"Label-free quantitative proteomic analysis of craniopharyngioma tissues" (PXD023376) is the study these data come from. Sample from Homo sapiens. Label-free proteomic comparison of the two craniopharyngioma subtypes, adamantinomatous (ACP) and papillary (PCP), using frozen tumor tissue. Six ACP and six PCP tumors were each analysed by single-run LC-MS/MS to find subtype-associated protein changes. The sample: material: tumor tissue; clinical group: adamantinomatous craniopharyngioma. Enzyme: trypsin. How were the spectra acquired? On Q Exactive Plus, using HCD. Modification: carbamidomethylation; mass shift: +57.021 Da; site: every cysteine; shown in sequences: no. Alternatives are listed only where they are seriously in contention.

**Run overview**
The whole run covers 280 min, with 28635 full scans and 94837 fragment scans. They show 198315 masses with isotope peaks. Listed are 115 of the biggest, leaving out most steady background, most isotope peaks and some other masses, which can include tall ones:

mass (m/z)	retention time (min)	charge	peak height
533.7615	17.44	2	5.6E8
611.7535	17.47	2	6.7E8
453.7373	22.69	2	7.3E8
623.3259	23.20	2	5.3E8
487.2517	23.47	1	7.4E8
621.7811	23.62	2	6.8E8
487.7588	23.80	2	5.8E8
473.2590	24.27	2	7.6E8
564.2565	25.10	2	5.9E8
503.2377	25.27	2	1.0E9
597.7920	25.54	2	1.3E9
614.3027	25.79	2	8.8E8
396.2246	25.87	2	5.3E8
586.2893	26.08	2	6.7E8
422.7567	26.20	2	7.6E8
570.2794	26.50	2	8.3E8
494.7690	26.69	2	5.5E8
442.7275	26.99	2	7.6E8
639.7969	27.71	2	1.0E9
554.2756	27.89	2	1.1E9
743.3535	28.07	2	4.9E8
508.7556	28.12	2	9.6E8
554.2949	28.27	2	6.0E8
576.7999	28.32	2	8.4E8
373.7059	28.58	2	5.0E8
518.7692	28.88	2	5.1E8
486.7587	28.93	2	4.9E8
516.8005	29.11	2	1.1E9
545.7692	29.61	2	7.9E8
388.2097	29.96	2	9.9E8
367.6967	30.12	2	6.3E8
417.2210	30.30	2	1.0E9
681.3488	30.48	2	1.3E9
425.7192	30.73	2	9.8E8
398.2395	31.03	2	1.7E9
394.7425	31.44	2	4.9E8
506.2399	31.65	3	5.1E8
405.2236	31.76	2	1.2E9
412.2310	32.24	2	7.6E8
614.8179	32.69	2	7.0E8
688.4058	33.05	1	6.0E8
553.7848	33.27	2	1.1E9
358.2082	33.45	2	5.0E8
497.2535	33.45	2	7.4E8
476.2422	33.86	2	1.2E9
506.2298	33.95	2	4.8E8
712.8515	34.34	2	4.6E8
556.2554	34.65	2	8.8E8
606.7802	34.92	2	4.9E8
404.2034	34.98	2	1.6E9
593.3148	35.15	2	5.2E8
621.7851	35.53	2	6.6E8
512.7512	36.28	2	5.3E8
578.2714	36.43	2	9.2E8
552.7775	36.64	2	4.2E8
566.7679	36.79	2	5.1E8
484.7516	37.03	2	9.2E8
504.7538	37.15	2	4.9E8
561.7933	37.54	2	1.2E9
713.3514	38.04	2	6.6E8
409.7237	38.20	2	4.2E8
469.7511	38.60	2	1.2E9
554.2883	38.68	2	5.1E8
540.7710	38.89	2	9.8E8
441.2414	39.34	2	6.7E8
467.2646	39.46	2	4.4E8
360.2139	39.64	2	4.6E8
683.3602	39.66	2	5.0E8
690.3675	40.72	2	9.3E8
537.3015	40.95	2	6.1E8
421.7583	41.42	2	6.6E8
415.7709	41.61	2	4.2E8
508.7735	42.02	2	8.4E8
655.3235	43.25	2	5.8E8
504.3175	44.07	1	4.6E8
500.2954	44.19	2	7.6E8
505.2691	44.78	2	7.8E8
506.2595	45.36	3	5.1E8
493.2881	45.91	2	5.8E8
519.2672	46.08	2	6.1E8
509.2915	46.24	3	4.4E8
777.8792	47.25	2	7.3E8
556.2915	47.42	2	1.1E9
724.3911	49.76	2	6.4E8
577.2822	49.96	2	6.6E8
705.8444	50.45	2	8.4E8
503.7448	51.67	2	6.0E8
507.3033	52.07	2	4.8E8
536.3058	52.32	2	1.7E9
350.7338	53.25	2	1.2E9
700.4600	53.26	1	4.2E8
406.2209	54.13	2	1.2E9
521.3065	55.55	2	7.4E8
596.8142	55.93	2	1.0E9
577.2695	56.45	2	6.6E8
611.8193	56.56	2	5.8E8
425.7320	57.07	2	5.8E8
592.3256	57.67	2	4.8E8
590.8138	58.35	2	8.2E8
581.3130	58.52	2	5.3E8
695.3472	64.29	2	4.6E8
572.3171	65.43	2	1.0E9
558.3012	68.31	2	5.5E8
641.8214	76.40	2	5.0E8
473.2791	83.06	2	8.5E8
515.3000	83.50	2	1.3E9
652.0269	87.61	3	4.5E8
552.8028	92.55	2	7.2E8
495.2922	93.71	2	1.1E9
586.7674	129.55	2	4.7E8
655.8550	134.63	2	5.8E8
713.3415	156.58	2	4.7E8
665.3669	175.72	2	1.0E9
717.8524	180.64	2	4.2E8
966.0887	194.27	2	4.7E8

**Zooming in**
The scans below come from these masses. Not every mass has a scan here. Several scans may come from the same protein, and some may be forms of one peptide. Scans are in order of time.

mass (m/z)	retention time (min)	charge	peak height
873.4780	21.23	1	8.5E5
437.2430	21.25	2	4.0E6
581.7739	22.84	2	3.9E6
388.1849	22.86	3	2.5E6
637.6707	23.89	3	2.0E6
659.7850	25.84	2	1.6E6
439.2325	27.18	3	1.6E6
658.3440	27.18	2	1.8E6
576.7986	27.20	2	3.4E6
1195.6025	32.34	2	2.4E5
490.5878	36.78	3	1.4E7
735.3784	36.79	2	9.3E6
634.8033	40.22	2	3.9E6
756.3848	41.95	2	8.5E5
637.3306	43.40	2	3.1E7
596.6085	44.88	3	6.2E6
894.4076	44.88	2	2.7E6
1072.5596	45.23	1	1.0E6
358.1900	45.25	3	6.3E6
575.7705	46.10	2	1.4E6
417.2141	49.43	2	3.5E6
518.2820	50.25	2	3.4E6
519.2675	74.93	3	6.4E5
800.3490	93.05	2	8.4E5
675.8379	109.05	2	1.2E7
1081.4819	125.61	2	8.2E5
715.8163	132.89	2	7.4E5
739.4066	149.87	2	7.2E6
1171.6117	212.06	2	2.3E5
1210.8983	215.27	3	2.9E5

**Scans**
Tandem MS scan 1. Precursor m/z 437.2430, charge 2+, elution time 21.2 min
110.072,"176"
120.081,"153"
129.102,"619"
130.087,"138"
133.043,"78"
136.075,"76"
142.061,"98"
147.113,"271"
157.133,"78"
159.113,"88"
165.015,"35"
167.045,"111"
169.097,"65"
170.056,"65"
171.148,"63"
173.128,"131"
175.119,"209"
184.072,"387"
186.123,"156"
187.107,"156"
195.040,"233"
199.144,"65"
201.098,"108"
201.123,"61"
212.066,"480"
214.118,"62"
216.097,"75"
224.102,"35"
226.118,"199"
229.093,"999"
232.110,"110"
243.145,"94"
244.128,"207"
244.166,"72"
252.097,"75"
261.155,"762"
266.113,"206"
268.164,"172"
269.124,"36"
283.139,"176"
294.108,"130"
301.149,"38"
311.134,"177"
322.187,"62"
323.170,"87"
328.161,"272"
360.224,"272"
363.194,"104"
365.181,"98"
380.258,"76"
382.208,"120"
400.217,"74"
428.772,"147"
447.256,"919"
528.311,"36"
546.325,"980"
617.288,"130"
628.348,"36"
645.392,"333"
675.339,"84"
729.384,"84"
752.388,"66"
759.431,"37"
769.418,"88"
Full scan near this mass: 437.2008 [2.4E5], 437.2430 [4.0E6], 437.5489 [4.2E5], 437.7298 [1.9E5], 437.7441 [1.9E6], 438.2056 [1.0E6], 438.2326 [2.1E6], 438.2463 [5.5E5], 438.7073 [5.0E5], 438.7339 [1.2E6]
Leading candidate: NNVVSVNK
Probability: 0.99
Protein: Transforming growth factor-beta-induced protein ig-h3 (TGFBI, Q15582)
Identified fragments: y1-H2O+ 129.102, y1-NH3+ 130.087, y1+ 147.113, internal VS-CO 159.113, internal VS-H2O 169.097, internal VV-CO 171.148, internal NV-CO 186.123, internal VS 187.107, internal VV 199.144, a2+ 201.098, b2-NH3+ 212.066, internal NV 214.118, b2+ 229.093, y2-H2O+ 243.145, y2-NH3+ 244.128, y2+ 261.155, internal SVN-H2O 283.139, internal SVN 301.149, b3-NH3+ 311.134, b3+ 328.161, y3+ 360.224, internal NVVS 400.217, y4+ 447.256, y5-H2O+ 528.311, y5+ 546.325, y6+ 645.392, y7+ 759.431

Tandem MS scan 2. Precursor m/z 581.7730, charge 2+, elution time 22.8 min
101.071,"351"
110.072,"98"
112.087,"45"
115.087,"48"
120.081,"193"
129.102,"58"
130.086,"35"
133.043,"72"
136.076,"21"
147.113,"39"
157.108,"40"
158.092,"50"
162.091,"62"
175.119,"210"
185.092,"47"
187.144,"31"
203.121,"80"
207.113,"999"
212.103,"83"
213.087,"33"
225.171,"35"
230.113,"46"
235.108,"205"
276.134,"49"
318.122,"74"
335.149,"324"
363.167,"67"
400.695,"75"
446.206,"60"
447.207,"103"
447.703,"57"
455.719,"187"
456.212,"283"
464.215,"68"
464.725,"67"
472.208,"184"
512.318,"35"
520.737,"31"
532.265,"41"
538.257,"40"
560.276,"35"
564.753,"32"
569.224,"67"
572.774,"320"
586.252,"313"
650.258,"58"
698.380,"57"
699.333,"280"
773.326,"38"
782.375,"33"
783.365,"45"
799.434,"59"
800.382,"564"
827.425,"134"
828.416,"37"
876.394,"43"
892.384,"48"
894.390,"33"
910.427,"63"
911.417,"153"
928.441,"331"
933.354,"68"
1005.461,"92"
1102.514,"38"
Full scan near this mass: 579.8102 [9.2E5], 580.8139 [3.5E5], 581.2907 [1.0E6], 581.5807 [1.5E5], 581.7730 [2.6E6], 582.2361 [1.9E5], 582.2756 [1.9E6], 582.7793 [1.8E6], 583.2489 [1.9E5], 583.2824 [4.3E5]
Leading candidate: SFQTLNHCR
Probability: 0.99
Protein: Keratin-associated protein 24-1 (KRTAP24-1, Q3LI83) (or a close relative)
Identified fragments: imm Q 101.071, imm H 110.072, imm R-NH3 112.087, imm F 120.081, imm C(cam) 133.043, y1-H2O+ 157.108, y1-NH3+ 158.092, y1+ 175.119, a2+ 207.113, internal QT-H2O 212.103, internal QT 230.113, b2+ 235.108, internal FQ 276.134, y2-NH3+ 318.122, y2+ 335.149, b3+ 363.167, y6++ 400.695, b4-H2O+ 446.206, y7-H2O++ 455.719, y7-NH3++ 456.212, b4+ 464.215, y7++ 464.725, y3+ 472.208, y8++ 538.257, b5-NH3+ 560.276, y4-NH3+ 569.224, p-H2O++ 572.774, y4+ 586.252, y5+ 699.333, y6-H2O+ 782.375, y6+ 800.382, y7-H2O+ 910.427, y7-NH3+ 911.417, y7+ 928.441

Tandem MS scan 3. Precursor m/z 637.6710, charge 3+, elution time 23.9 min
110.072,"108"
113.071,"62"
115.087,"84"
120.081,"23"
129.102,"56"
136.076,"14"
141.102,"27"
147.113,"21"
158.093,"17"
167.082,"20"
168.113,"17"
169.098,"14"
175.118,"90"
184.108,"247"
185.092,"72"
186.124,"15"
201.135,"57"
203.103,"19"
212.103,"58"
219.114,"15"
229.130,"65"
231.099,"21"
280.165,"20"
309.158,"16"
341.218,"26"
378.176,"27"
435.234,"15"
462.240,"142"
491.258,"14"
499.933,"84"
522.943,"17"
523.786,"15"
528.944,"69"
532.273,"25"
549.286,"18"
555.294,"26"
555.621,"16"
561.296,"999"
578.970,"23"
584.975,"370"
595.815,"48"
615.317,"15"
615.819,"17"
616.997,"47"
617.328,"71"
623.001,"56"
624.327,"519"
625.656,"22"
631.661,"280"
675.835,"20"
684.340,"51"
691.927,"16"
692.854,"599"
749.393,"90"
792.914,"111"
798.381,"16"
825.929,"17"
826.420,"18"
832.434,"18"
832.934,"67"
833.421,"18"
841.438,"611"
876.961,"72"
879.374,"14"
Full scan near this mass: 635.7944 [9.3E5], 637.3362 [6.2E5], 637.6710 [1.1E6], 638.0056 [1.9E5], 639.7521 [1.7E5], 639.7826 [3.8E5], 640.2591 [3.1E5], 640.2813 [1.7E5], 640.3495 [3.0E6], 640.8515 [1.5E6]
Leading candidate: unknown

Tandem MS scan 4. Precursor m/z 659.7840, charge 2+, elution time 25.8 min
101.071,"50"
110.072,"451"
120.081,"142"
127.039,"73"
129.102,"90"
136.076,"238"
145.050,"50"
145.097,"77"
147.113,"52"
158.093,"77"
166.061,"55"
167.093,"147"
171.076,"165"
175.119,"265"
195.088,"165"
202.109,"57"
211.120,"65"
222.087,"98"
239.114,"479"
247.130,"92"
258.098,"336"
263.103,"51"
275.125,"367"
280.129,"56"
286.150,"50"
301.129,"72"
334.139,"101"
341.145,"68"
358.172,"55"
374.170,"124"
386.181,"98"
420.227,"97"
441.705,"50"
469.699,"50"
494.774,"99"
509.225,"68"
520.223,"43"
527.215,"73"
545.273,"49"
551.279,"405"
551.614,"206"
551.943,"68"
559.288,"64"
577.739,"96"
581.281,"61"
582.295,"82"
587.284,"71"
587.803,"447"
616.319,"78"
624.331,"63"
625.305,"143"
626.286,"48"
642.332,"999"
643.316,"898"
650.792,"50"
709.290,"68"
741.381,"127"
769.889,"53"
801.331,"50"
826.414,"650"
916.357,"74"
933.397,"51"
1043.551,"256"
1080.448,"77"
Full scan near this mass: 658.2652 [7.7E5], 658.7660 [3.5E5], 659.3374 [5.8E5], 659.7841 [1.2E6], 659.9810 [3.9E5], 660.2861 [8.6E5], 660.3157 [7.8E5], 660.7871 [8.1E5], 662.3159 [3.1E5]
Leading candidate: THFSHHYENF
Probability: 0.99
Protein: Dual oxidase 1 (DUOX1, Q9NRD9)
Identified fragments: imm H 110.072, imm F 120.081, imm Y 136.076, a2+ 211.120, b2+ 239.114, y2-NH3+ 263.103, y2+ 280.129, b6++ 374.170, b3+ 386.181, internal HFSH 509.225, b8++ 520.223, y5+ 709.290, y7-NH3+ 916.357, y7+ 933.397, y8+ 1080.448

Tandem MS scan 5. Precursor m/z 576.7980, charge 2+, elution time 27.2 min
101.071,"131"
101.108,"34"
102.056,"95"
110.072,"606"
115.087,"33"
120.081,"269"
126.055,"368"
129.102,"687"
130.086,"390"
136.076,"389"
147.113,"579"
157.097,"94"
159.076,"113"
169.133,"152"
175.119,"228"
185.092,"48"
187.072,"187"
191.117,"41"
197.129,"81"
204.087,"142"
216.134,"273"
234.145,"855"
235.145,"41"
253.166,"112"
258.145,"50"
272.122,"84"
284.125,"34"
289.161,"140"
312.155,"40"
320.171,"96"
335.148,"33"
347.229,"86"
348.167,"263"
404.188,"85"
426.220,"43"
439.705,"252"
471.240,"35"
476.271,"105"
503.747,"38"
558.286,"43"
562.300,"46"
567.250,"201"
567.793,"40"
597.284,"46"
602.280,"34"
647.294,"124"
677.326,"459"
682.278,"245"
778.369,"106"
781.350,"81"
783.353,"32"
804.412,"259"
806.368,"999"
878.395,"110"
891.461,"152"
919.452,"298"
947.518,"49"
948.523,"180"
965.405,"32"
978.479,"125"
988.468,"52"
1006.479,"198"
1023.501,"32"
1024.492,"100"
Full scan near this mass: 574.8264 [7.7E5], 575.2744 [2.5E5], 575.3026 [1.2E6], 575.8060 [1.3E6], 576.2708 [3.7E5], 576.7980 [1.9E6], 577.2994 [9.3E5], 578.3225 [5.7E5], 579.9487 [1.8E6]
Leading candidate: IRYEDEISK
Probability: 0.99
Protein: Keratin, type II cytoskeletal 80 (KRT80, Q6KB66) (or a close relative)
Identified fragments: imm K 101.108, imm E 102.056, y1-H2O+ 129.102, y1-NH3+ 130.086, imm Y 136.076, y1+ 147.113, y2-H2O+ 216.134, y2+ 234.145, b2-NH3+ 253.166, internal RY 320.171, y3+ 347.229, y4+ 476.271, b8++ 503.747, b4+ 562.300, p-H2O++ 567.793, b5+ 677.326, a6+ 778.369, b6+ 806.368, a7+ 891.461, b7+ 919.452, b8-H2O+ 988.468, b8+ 1006.479

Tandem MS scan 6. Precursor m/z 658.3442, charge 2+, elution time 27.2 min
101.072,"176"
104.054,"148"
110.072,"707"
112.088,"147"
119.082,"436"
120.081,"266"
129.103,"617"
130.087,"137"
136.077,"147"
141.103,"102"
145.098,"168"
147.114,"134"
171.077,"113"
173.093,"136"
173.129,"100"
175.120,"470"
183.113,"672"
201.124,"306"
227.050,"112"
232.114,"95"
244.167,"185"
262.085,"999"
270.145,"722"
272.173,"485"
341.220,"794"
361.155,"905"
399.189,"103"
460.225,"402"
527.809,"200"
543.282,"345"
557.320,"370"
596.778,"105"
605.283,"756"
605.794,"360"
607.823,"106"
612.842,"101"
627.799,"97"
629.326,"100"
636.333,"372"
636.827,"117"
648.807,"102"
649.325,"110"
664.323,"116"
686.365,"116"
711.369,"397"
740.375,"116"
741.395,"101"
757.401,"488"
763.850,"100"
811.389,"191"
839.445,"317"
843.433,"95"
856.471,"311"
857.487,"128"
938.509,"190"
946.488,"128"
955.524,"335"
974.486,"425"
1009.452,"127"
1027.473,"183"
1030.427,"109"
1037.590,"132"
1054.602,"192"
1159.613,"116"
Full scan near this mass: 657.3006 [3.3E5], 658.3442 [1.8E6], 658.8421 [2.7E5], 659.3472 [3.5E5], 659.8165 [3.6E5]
Leading candidate: TCVVVAEERPR
Probability: 0.99
Protein: Disco-interacting protein 2 homolog B (DIP2B, Q9P265) (or a close relative)
Identified fragments: imm R-NH3 112.088, y1+ 175.120, b2+ 262.085, y2+ 272.173, b3+ 361.155, b4+ 460.225, y9++ 527.809, y4+ 557.320, y10++ 607.823, y5+ 686.365, y6-NH3+ 740.375, y6+ 757.401, y7-NH3+ 839.445, y7+ 856.471, y8-NH3+ 938.509, y8+ 955.524, y9-NH3+ 1037.590, y9+ 1054.602

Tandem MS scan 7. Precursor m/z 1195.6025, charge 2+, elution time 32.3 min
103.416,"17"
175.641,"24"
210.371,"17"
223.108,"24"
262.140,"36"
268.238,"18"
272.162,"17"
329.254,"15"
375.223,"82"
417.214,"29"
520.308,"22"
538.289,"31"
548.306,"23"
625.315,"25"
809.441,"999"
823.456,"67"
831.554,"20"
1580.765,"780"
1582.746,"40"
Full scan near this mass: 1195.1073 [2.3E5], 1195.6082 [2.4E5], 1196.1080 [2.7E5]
Leading candidate: no confident match

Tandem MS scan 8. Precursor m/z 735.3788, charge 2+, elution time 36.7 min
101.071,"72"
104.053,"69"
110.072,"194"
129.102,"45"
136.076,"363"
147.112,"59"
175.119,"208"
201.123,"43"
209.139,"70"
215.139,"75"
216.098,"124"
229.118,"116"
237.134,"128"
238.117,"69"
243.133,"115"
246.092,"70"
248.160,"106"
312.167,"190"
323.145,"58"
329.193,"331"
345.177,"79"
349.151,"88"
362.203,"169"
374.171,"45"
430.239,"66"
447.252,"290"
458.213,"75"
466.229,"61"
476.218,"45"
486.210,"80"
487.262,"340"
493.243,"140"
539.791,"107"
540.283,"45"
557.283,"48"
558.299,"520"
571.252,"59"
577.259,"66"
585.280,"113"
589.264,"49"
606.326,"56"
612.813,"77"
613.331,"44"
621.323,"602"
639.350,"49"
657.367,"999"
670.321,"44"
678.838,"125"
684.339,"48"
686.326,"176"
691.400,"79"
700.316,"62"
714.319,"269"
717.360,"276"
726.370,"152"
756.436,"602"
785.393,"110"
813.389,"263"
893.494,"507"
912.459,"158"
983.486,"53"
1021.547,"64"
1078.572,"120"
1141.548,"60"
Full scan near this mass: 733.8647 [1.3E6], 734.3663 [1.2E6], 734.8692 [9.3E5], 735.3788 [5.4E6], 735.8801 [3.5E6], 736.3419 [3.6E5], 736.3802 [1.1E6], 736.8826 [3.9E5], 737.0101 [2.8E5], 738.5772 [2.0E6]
Leading candidate: LDYGQHVVAGTPGR
Probability: 0.99
Protein: Eukaryotic initiation factor 4A-III (EIF4A3, P38919)
Identified fragments: imm Q 101.071, imm H 110.072, imm Y 136.076, y1+ 175.119, a2+ 201.123, internal HV-CO 209.139, b2+ 229.118, internal HV 237.134, y3-NH3+ 312.167, internal GQH 323.145, y3+ 329.193, internal YGQ 349.151, b3-H2O+ 374.171, y4+ 430.239, y9++ 447.252, internal YGQH 486.210, y5+ 487.262, y11++ 539.791, y6-H2O+ 540.283, y6+ 558.299, b5+ 577.259, y12-NH3++ 612.813, y12++ 621.323, y7-H2O+ 639.350, y7+ 657.367, y13-NH3++ 670.321, y13++ 678.838, a6+ 686.326, b6+ 714.319, p-H2O++ 726.370, y8+ 756.436, a7+ 785.393, b7+ 813.389, y9+ 893.494, b8+ 912.459, b9+ 983.486, y10+ 1021.547, y11+ 1078.572

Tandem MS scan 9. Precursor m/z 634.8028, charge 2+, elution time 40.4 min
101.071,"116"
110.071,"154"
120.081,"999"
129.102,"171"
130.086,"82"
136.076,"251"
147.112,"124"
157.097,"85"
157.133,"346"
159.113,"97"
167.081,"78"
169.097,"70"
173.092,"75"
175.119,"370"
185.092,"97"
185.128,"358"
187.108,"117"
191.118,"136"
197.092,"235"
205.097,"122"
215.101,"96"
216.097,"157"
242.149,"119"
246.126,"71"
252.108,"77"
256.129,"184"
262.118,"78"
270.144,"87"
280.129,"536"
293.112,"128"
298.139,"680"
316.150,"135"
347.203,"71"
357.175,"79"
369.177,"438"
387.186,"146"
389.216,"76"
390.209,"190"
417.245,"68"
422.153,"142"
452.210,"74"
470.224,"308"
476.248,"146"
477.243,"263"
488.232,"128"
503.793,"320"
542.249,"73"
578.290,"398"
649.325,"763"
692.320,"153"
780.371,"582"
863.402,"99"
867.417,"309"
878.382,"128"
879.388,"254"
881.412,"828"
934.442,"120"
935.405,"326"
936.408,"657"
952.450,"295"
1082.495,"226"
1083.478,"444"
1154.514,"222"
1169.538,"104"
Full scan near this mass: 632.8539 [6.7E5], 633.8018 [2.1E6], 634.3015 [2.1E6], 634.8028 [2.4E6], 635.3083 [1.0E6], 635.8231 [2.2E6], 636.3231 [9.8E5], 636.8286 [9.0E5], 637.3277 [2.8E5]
Leading candidate: (carb)-ATTATMATSGSAR
Probability: 0.75
Protein: Eukaryotic initiation factor 4A-III (EIF4A3, P38919), if the peptide is right
Identified fragments: y1+ 175.119, b2+ 216.097, y4+ 390.209, y5+ 477.243, y6+ 578.290, y7+ 649.325, y8+ 780.371, y9-H2O+ 863.402, b9+ 879.388, y9+ 881.412, y10-H2O+ 934.442, b10+ 936.408, y10+ 952.450

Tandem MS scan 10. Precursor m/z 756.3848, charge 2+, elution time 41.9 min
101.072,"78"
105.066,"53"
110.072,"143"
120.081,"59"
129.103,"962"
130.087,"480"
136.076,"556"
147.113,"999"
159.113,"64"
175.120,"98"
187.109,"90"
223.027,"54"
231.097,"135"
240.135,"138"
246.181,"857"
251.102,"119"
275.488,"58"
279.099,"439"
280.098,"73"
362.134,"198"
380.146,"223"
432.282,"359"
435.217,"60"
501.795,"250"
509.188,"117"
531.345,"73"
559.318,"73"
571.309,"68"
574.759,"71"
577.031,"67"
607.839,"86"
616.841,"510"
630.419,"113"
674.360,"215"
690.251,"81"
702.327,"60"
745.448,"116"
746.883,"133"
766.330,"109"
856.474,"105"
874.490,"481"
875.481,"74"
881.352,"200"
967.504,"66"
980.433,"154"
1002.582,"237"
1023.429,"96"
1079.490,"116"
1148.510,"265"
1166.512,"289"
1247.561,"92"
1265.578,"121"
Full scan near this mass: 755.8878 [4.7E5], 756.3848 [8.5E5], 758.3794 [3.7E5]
Leading candidate: YDTEKEDVVSVVK with an M+1 precursor
Probability: 0.99
Protein: Matrix metalloproteinase-20 (MMP20, O60882)
Identified fragments: y1-H2O+ 129.103, y1-NH3+ 130.087, imm Y 136.076, y1+ 147.113, internal VS-CO 159.113, internal VS 187.109, internal TE 231.097, y2+ 246.181, a2+ 251.102, b2+ 279.099, b3-H2O+ 362.134, b3+ 380.146, y4+ 432.282, y9++ 501.795, b4+ 509.188, y5+ 531.345, b10-H2O++ 574.759, y11-H2O++ 607.839, y11++ 616.841, y6+ 630.419, y12++ 674.360, y7+ 745.448, p-H2O++ 746.883, b6+ 766.330, y8-H2O+ 856.474, y8+ 874.490, b7+ 881.352, y9+ 1002.582, b9+ 1079.490, b10-H2O+ 1148.510, b10+ 1166.512

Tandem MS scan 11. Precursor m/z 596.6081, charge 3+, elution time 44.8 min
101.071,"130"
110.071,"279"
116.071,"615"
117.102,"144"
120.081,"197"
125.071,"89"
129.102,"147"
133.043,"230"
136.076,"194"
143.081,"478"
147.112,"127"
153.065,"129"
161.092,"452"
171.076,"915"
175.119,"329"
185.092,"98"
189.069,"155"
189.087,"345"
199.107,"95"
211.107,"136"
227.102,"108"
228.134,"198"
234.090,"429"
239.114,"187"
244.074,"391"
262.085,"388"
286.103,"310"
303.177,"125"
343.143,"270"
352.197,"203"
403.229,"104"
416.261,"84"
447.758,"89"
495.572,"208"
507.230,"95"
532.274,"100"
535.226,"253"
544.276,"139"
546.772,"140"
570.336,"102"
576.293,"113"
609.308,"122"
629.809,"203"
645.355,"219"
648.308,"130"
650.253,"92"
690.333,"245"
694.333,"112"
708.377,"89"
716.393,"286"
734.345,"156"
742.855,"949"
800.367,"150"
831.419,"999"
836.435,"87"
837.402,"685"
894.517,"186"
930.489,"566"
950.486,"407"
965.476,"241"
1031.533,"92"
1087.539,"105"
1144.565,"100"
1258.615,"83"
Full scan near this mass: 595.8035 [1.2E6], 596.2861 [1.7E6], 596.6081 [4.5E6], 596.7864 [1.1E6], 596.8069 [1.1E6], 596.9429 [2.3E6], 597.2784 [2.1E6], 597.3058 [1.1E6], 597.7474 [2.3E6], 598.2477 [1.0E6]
Leading candidate: STDPENGHIFNCIQR
Probability: 0.99
Protein: Glutathione S-transferase 3, mitochondrial (MGST3, O14880)
Identified fragments: imm Q 101.071, imm H 110.071, imm F 120.081, imm C(cam) 133.043, a2+ 161.092, b2-H2O+ 171.076, y1+ 175.119, b2+ 189.087, internal PE-CO 199.107, internal PE 227.102, b3-H2O+ 286.103, y2+ 303.177, y3+ 416.261, y12+++ 495.572, internal PENGH 535.226, y8++ 544.276, y4+ 576.293, y10++ 629.809, internal PENGHI 648.308, y5+ 690.333, y11++ 694.333, y12-NH3++ 734.345, y12++ 742.855, y13++ 800.367, y6+ 837.402, y7+ 950.486, y8+ 1087.539, y9+ 1144.565, y10+ 1258.615

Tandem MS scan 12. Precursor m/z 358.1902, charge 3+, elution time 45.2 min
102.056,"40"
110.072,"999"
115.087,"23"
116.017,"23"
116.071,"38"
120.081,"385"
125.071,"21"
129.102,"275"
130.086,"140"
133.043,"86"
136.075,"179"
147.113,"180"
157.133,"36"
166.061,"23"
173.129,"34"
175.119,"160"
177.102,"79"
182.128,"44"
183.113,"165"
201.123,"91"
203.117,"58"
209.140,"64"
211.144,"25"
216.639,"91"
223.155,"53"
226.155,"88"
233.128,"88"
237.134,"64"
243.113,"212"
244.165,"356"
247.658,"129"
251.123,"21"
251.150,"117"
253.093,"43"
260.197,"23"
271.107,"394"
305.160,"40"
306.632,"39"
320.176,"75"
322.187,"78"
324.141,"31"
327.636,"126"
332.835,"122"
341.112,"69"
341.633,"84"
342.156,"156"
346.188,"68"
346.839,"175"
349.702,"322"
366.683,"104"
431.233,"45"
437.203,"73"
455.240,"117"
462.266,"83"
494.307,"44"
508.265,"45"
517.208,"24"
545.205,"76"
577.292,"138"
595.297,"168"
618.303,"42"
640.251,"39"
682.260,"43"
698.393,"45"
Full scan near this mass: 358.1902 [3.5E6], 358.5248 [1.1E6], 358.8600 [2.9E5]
Leading candidate: NPYGFHLPK
Probability: 0.99
Protein: Matrix metalloproteinase-20 (MMP20, O60882)
Identified fragments: imm H 110.072, imm F 120.081, y1-H2O+ 129.102, y1-NH3+ 130.086, imm Y 136.075, y1+ 147.113, y2-H2O+ 226.155, y2+ 244.165, y4++ 247.658, y8+++ 320.176, internal GFH 342.156, y6++ 349.702, y7++ 431.233, internal GFHL 455.240, y4+ 494.307, y6+ 698.393

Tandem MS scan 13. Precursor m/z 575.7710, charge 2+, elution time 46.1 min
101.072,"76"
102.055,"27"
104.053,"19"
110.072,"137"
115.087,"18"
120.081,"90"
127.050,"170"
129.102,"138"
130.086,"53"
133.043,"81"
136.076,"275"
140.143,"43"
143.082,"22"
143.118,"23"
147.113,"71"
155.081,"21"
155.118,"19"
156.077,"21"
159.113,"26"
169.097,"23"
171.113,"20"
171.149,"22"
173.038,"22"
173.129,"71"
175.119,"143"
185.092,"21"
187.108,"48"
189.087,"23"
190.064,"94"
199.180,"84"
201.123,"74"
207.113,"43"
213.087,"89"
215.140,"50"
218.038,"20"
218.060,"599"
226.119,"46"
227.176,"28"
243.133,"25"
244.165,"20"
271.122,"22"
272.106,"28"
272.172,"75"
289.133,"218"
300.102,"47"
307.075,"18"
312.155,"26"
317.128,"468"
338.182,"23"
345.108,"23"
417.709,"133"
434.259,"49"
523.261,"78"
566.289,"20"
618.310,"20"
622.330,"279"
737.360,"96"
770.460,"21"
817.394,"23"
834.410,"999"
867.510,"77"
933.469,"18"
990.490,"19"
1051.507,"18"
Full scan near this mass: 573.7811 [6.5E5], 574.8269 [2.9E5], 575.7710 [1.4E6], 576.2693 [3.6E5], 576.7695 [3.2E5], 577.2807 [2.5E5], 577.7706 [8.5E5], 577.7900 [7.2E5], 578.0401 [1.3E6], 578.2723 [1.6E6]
Leading candidate: CGVPDVANYR
Probability: 0.99
Protein: Matrix metalloproteinase-20 (MMP20, O60882)
Identified fragments: a1+ 133.043, imm Y 136.076, internal VA-CO 143.118, internal VA 171.113, y1+ 175.119, internal PD-CO 185.092, a2+ 190.064, internal PD 213.087, b2+ 218.060, a3+ 289.133, internal VPD 312.155, b3+ 317.128, y2+ 338.182, y7++ 417.709, y4+ 523.261, y5+ 622.330, y6+ 737.360, y7+ 834.410, y8+ 933.469, y9+ 990.490

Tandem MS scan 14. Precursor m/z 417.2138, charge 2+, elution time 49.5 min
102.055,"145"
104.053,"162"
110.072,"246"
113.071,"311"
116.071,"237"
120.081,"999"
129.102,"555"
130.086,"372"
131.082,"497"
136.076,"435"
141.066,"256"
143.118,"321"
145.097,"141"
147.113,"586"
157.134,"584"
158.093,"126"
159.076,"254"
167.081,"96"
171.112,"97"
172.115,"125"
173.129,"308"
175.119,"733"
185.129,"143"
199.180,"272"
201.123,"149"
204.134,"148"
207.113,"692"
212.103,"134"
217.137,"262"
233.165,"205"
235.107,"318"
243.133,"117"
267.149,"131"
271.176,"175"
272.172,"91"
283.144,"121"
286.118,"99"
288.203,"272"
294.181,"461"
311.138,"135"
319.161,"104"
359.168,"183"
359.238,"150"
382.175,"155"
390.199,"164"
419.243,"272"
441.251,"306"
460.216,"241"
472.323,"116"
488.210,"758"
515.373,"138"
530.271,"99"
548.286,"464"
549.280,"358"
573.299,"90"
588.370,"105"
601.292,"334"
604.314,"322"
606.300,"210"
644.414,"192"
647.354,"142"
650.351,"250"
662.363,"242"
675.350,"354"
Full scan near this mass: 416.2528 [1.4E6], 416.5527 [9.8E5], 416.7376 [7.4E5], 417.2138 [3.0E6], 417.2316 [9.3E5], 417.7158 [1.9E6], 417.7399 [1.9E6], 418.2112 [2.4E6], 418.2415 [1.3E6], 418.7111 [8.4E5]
Leading candidate: GTAYFFK
Probability: 0.99
Protein: Matrix metalloproteinase-20 (MMP20, O60882)
Identified fragments: imm F 120.081, y1-H2O+ 129.102, y1-NH3+ 130.086, a2+ 131.082, imm Y 136.076, b2-H2O+ 141.066, y1+ 147.113, b2+ 159.076, b3-H2O+ 212.103, y2+ 294.181, internal AYF 382.175, y3+ 441.251, y4+ 604.314, y5+ 675.350

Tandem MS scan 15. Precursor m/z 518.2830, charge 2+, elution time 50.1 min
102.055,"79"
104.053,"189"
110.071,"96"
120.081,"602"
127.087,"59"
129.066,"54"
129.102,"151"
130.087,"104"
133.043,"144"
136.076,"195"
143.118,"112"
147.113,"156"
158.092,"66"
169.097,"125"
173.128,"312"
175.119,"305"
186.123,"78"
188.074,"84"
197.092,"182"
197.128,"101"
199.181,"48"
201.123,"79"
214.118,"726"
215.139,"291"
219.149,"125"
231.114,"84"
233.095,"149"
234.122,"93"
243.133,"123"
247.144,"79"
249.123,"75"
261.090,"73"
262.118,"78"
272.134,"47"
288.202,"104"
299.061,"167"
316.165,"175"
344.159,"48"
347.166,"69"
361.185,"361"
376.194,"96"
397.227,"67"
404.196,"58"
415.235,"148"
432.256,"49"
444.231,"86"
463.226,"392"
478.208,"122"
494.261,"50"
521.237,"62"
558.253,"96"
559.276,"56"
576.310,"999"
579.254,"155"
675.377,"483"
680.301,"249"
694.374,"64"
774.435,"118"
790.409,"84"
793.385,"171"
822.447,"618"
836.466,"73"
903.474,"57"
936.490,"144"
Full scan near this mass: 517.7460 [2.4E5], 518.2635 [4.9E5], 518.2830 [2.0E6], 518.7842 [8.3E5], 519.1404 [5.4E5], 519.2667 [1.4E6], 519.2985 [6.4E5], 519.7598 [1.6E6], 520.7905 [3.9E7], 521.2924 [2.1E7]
Leading candidate: VNFVLSSNR
Probability: 0.99
Protein: Dual oxidase 1 (DUOX1, Q9NRD9)
Identified fragments: imm F 120.081, y1-NH3+ 158.092, internal LS-CO 173.128, y1+ 175.119, a2+ 186.123, b2-NH3+ 197.092, internal LS 201.123, b2+ 214.118, internal FV-CO 219.149, internal NF-CO 234.122, internal FV 247.144, internal NF 262.118, y2-NH3+ 272.134, b3-NH3+ 344.159, b3+ 361.185, y3+ 376.194, y4+ 463.226, y5+ 576.310, y6+ 675.377, y7+ 822.447, y8+ 936.490

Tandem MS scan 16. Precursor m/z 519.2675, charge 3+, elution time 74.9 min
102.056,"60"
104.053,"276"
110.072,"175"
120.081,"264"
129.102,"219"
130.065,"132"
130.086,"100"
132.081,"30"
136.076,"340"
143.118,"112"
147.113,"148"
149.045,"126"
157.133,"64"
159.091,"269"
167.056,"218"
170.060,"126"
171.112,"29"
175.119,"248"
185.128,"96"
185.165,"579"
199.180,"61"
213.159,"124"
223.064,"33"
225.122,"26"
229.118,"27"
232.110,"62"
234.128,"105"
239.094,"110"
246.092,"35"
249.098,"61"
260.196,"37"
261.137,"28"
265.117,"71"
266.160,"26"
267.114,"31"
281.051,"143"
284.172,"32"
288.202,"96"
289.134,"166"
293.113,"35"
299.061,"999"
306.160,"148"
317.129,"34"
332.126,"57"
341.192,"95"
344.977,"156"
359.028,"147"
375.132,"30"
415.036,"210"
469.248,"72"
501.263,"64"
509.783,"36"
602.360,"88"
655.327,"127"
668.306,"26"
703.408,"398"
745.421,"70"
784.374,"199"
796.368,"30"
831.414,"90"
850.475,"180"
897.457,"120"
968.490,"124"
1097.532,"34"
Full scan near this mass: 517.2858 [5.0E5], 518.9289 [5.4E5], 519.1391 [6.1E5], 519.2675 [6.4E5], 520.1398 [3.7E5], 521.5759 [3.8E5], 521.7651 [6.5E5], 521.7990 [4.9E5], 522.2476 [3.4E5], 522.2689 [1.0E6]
Leading candidate: LVGGMEALEWQGHK with an M+1 precursor
Probability: 0.90
Protein: Dual oxidase 1 (DUOX1, Q9NRD9)
Identified fragments: imm E 102.056, imm M 104.053, imm H 110.072, y1-H2O+ 129.102, y1-NH3+ 130.086, y1+ 147.113, imm W 159.091, a2+ 185.165, b2+ 213.159, internal GGM 246.092, y2-H2O+ 266.160, y2+ 284.172, internal MEA 332.126, y3+ 341.192, internal GGME 375.132, y4+ 469.248, y5+ 655.327, y6+ 784.374, y7+ 897.457, y8+ 968.490, y9+ 1097.532

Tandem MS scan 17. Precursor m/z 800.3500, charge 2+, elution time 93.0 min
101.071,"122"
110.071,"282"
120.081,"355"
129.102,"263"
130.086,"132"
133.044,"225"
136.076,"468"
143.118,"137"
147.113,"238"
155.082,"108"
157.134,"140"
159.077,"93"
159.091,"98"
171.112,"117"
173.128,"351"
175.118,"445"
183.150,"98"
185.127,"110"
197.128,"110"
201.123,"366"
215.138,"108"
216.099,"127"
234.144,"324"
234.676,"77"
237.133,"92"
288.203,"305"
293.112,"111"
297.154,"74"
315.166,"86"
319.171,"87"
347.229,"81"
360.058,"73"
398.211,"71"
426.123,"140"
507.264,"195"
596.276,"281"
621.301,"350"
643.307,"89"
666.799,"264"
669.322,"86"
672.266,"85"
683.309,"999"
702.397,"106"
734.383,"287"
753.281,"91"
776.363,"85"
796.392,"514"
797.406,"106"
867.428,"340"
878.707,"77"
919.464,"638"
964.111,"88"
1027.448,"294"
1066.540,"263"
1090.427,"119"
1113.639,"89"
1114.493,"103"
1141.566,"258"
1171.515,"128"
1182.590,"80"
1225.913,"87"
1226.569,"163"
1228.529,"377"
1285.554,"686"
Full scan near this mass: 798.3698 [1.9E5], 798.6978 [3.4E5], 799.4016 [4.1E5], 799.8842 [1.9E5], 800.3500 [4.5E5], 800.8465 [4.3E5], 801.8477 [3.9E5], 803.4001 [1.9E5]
Leading candidate: N(deam)GSNCFGQLNCLSK
Probability: 0.80
Alternative assignments: NGSN(deam)CFGQLNCLSK (0.10)
Protein: Keratin-associated protein 24-1 (KRTAP24-1, Q3LI83) (or a close relative)
Identified fragments (best match): imm Q 101.071, imm F 120.081, y1-H2O+ 129.102, y1-NH3+ 130.086, imm C(cam) 133.044, y1+ 147.113, y2+ 234.144, y3+ 347.229, y4+ 507.264, y5+ 621.301, y6+ 734.383, y8+ 919.464, y9+ 1066.540, y10+ 1226.569

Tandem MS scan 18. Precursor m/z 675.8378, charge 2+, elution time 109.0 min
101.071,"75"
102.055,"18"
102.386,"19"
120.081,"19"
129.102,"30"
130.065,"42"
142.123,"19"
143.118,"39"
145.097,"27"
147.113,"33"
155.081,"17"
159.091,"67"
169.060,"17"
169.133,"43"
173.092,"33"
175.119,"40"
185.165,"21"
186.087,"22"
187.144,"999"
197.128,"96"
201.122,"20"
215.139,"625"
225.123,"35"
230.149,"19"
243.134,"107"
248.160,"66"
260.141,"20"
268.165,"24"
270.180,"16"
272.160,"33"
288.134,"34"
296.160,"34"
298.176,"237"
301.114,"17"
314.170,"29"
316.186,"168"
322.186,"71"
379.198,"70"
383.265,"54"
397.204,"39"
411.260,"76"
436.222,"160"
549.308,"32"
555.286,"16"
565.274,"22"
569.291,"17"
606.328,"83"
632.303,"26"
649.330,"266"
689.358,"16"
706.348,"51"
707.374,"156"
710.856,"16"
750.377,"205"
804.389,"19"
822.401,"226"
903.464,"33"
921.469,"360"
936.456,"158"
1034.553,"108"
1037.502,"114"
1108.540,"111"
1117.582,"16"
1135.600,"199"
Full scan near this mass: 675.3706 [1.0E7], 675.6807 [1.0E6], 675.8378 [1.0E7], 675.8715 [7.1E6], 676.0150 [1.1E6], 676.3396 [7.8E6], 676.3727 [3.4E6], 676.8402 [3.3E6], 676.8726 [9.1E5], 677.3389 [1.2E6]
Leading candidate: ELATWTPTEFR
Probability: 0.99
Protein: Protein S100-A3 (S100A3, P33764)
Identified fragments: a1+ 102.055, imm F 120.081, imm W 159.091, y1+ 175.119, a2+ 215.139, b2-H2O+ 225.123, b2+ 243.134, b3-H2O+ 296.160, b3+ 314.170, y2+ 322.186, b4-H2O+ 397.204, y5-NH3+ 632.303, y5+ 649.330, y6+ 750.377, y7+ 936.456, y8+ 1037.502, y9+ 1108.540
Further peaks fit a co-eluting peptide: TLTIVDTGIGMTK (2+), giving y1+ 147.113, y2+ 248.160, b3+ 316.186, y3+ 379.198, y4+ 436.222, y5+ 549.308, y6+ 606.328, y7+ 707.374, y8+ 822.401, y9+ 921.469, y10+ 1034.553, y11+ 1135.600

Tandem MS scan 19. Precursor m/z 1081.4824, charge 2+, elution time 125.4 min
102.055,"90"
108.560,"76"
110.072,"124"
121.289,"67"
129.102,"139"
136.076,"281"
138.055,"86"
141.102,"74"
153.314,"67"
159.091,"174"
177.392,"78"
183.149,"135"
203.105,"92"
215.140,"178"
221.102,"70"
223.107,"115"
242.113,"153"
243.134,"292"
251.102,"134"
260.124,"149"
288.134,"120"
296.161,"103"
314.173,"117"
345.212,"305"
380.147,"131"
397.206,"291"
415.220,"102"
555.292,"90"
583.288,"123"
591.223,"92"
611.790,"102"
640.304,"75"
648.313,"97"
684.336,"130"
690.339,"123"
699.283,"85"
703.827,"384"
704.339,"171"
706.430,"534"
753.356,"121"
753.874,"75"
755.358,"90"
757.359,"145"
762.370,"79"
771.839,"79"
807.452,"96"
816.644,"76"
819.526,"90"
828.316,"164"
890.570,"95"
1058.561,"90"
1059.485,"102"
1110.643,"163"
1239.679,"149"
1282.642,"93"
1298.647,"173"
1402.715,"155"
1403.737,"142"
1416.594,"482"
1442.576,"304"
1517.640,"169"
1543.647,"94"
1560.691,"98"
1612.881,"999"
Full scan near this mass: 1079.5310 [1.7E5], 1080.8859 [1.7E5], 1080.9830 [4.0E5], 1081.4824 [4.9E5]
Leading candidate: ELATWTPTEFRECDYN(deam)K with an M+1 precursor
Probability: 0.75
Protein: Protein S100-A3 (S100A3, P33764), if the peptide is right
Identified fragments: a1+ 102.055, y1-H2O+ 129.102, imm Y 136.076, imm W 159.091, a2+ 215.140, b2+ 243.134, b3-H2O+ 296.161, b3+ 314.173, b4-H2O+ 397.206, b4+ 415.220, b5-H2O+ 583.288, b6-H2O+ 684.336, y12-H2O++ 771.839, y11-NH3+ 1442.576, y12-NH3+ 1543.647, y12+ 1560.691

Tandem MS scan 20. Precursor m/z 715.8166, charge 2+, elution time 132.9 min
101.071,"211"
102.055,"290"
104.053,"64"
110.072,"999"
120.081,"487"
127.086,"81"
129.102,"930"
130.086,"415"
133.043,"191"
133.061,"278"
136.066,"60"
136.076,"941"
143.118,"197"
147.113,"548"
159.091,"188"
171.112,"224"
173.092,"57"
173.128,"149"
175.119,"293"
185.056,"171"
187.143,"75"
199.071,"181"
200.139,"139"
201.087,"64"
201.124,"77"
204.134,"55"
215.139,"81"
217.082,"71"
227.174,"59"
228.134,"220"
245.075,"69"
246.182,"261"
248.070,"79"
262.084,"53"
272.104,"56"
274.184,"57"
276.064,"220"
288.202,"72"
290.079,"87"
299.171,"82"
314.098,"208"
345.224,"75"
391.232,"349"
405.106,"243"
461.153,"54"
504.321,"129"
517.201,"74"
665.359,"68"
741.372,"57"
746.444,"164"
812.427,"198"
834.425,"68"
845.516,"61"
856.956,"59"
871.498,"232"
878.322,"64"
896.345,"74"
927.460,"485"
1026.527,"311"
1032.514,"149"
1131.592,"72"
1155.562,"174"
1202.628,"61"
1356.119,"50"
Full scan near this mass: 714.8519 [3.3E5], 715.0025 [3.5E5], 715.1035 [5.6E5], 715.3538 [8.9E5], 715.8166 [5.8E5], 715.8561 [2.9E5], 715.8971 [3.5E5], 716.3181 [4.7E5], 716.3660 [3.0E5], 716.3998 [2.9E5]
Leading candidate: DCEVDFVEYVR
Probability: 0.99
Protein: Protein S100-A3 (S100A3, P33764)
Identified fragments: imm E 102.055, imm F 120.081, imm C(cam) 133.043, imm Y 136.076, y1+ 175.119, a2+ 248.070, y2+ 274.184, b2+ 276.064, b3+ 405.106, y5+ 665.359, y6+ 812.427, y7+ 927.460, y8+ 1026.527, y9+ 1155.562

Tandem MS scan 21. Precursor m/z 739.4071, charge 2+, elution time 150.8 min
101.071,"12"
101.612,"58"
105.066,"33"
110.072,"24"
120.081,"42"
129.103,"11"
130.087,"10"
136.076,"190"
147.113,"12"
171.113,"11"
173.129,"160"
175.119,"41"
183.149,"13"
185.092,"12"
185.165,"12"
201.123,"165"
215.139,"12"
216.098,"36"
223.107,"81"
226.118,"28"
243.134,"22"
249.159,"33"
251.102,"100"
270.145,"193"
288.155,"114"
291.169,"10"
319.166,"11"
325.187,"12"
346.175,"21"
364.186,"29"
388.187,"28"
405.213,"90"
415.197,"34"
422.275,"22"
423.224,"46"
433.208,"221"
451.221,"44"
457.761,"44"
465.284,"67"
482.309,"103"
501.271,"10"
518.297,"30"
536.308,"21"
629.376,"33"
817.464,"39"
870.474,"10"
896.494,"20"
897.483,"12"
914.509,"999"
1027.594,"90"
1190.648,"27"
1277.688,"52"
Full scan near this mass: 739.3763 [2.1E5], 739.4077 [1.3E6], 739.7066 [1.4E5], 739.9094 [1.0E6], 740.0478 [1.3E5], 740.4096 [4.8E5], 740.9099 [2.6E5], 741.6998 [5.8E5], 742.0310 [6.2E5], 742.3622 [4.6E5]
Leading candidate: SLSYIPSTFPPLR
Probability: 0.99
Protein: Keratin-associated protein 24-1 (KRTAP24-1, Q3LI83) (or a close relative)
Identified fragments: imm F 120.081, imm Y 136.076, a2+ 173.129, y1+ 175.119, internal PS 185.092, b2+ 201.123, internal SY-CO 223.107, internal SY 251.102, b3-H2O+ 270.145, b3+ 288.155, internal TFP 346.175, internal LSY 364.186, a4+ 423.224, b4-H2O+ 433.208, b4+ 451.221, y8++ 457.761, y4-NH3+ 465.284, y4+ 482.309, y5+ 629.376, y7+ 817.464, y8-H2O+ 896.494, y8-NH3+ 897.483, y8+ 914.509, y9+ 1027.594, y10+ 1190.648, y11+ 1277.688

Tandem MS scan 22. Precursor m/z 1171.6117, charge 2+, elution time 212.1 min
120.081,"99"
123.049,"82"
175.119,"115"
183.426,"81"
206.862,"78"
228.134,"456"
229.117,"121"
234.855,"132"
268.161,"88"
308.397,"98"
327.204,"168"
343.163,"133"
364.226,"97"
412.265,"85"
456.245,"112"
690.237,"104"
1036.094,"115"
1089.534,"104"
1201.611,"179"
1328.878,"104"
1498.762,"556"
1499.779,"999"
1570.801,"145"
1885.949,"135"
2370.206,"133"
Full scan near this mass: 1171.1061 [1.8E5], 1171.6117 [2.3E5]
Leading candidate: GLGLDESGLAKQAASGLVGQENAR with an M+1 precursor
Probability: 0.60
Protein: RuvB-like 1 (RUVBL1, Q9Y265), if the peptide is right
Identified fragments: y1+ 175.119, b3+ 228.134, internal LD 229.117, internal GLVG 327.204, b5+ 456.245, y15+ 1499.779, y19+ 1885.949

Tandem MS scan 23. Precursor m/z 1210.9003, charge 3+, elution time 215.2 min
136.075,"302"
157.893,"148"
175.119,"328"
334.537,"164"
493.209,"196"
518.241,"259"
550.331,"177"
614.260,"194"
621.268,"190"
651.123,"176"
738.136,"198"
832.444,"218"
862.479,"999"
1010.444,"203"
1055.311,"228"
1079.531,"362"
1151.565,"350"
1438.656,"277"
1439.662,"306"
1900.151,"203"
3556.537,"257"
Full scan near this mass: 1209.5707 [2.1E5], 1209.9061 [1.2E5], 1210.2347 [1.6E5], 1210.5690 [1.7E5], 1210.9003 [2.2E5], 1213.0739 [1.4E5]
Leading candidate: SYQNPCFIPSYVSPLCYISNSCQPQSYLVR with an M+3 precursor
Probability: 0.40
Alternative assignments: SYQNPCFIPSYVSPLCYISNSCQ(deam)PQSYLVR with an M+2 precursor (0.15)
A deamidated peptide is hard to tell from a heavier isotope of the unmodified one.
Protein: Keratin-associated protein 24-1 (KRTAP24-1, Q3LI83) (or a close relative), if the peptide is right
Identified fragments (best match): imm Y 136.075, y1+ 175.119, b4+ 493.209, internal PCFI 518.241, y4+ 550.331, y7+ 862.479, b8+ 1010.444, y12+ 1438.656, y12+ M+1 1439.662

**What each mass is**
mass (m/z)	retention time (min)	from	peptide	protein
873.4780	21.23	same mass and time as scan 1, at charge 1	NNVVSVNK	TGFBI
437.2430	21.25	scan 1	NNVVSVNK	TGFBI
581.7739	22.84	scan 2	SFQTLNHCR	KRTAP24-1 (or a close relative)
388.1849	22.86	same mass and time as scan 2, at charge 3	SFQTLNHCR	KRTAP24-1 (or a close relative)
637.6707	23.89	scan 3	unassigned	-
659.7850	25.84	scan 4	THFSHHYENF	DUOX1
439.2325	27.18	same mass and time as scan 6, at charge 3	TCVVVAEERPR	DIP2B (or a close relative)
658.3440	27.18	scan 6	TCVVVAEERPR	DIP2B (or a close relative)
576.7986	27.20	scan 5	IRYEDEISK	KRT80 (or a close relative)
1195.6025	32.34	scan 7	unassigned	-
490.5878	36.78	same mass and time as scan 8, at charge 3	LDYGQHVVAGTPGR	EIF4A3
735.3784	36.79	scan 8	LDYGQHVVAGTPGR	EIF4A3
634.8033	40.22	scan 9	(carb)-ATTATMATSGSAR (uncertain)	EIF4A3, if the peptide is right
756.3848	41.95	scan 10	YDTEKEDVVSVVK with an M+1 precursor	MMP20
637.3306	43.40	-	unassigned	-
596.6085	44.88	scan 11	STDPENGHIFNCIQR	MGST3
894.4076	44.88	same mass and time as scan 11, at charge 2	STDPENGHIFNCIQR	MGST3
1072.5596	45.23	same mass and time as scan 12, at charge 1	NPYGFHLPK	MMP20
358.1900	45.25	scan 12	NPYGFHLPK	MMP20
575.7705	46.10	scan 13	CGVPDVANYR	MMP20
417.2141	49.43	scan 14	GTAYFFK	MMP20
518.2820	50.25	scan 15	VNFVLSSNR	DUOX1
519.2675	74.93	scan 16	LVGGMEALEWQGHK with an M+1 precursor	DUOX1
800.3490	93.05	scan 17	N(deam)GSNCFGQLNCLSK (uncertain)	KRTAP24-1 (or a close relative)
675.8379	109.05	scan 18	ELATWTPTEFR	S100A3
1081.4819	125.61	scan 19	ELATWTPTEFRECDYN(deam)K with an M+1 precursor (uncertain)	S100A3, if the peptide is right
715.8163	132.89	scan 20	DCEVDFVEYVR	S100A3
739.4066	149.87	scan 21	SLSYIPSTFPPLR	KRTAP24-1 (or a close relative)
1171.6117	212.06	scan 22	GLGLDESGLAKQAASGLVGQENAR with an M+1 precursor (uncertain)	RUVBL1, if the peptide is right
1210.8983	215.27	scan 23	SYQNPCFIPSYVSPLCYISNSCQPQSYLVR with an M+3 precursor (only a guess)	KRTAP24-1 (or a close relative), if the peptide is right

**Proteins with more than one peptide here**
- Scans 2, 17 and 21: 3 peptides of Keratin-associated protein 24-1 (KRTAP24-1, Q3LI83). These scans cover residues 147-169 and 230-242 of its 254 residues. Scan 23 may belong here too.
- Scans 4, 15 and 16: 3 peptides of Dual oxidase 1 (DUOX1, Q9NRD9). These scans cover residues 640-653, 689-697 and 1542-1551 of its 1551 residues.
- Scans 10, 12, 13 and 14: 4 peptides of Matrix metalloproteinase-20 (MMP20, O60882). These scans cover residues 100-109, 252-260, 357-363 and 464-476 of its 483 residues.
- Scans 18 and 20: 2 peptides of Protein S100-A3 (S100A3, P33764). These scans cover residues 41-51 and 67-77 of its 101 residues. Scan 19 may belong here too.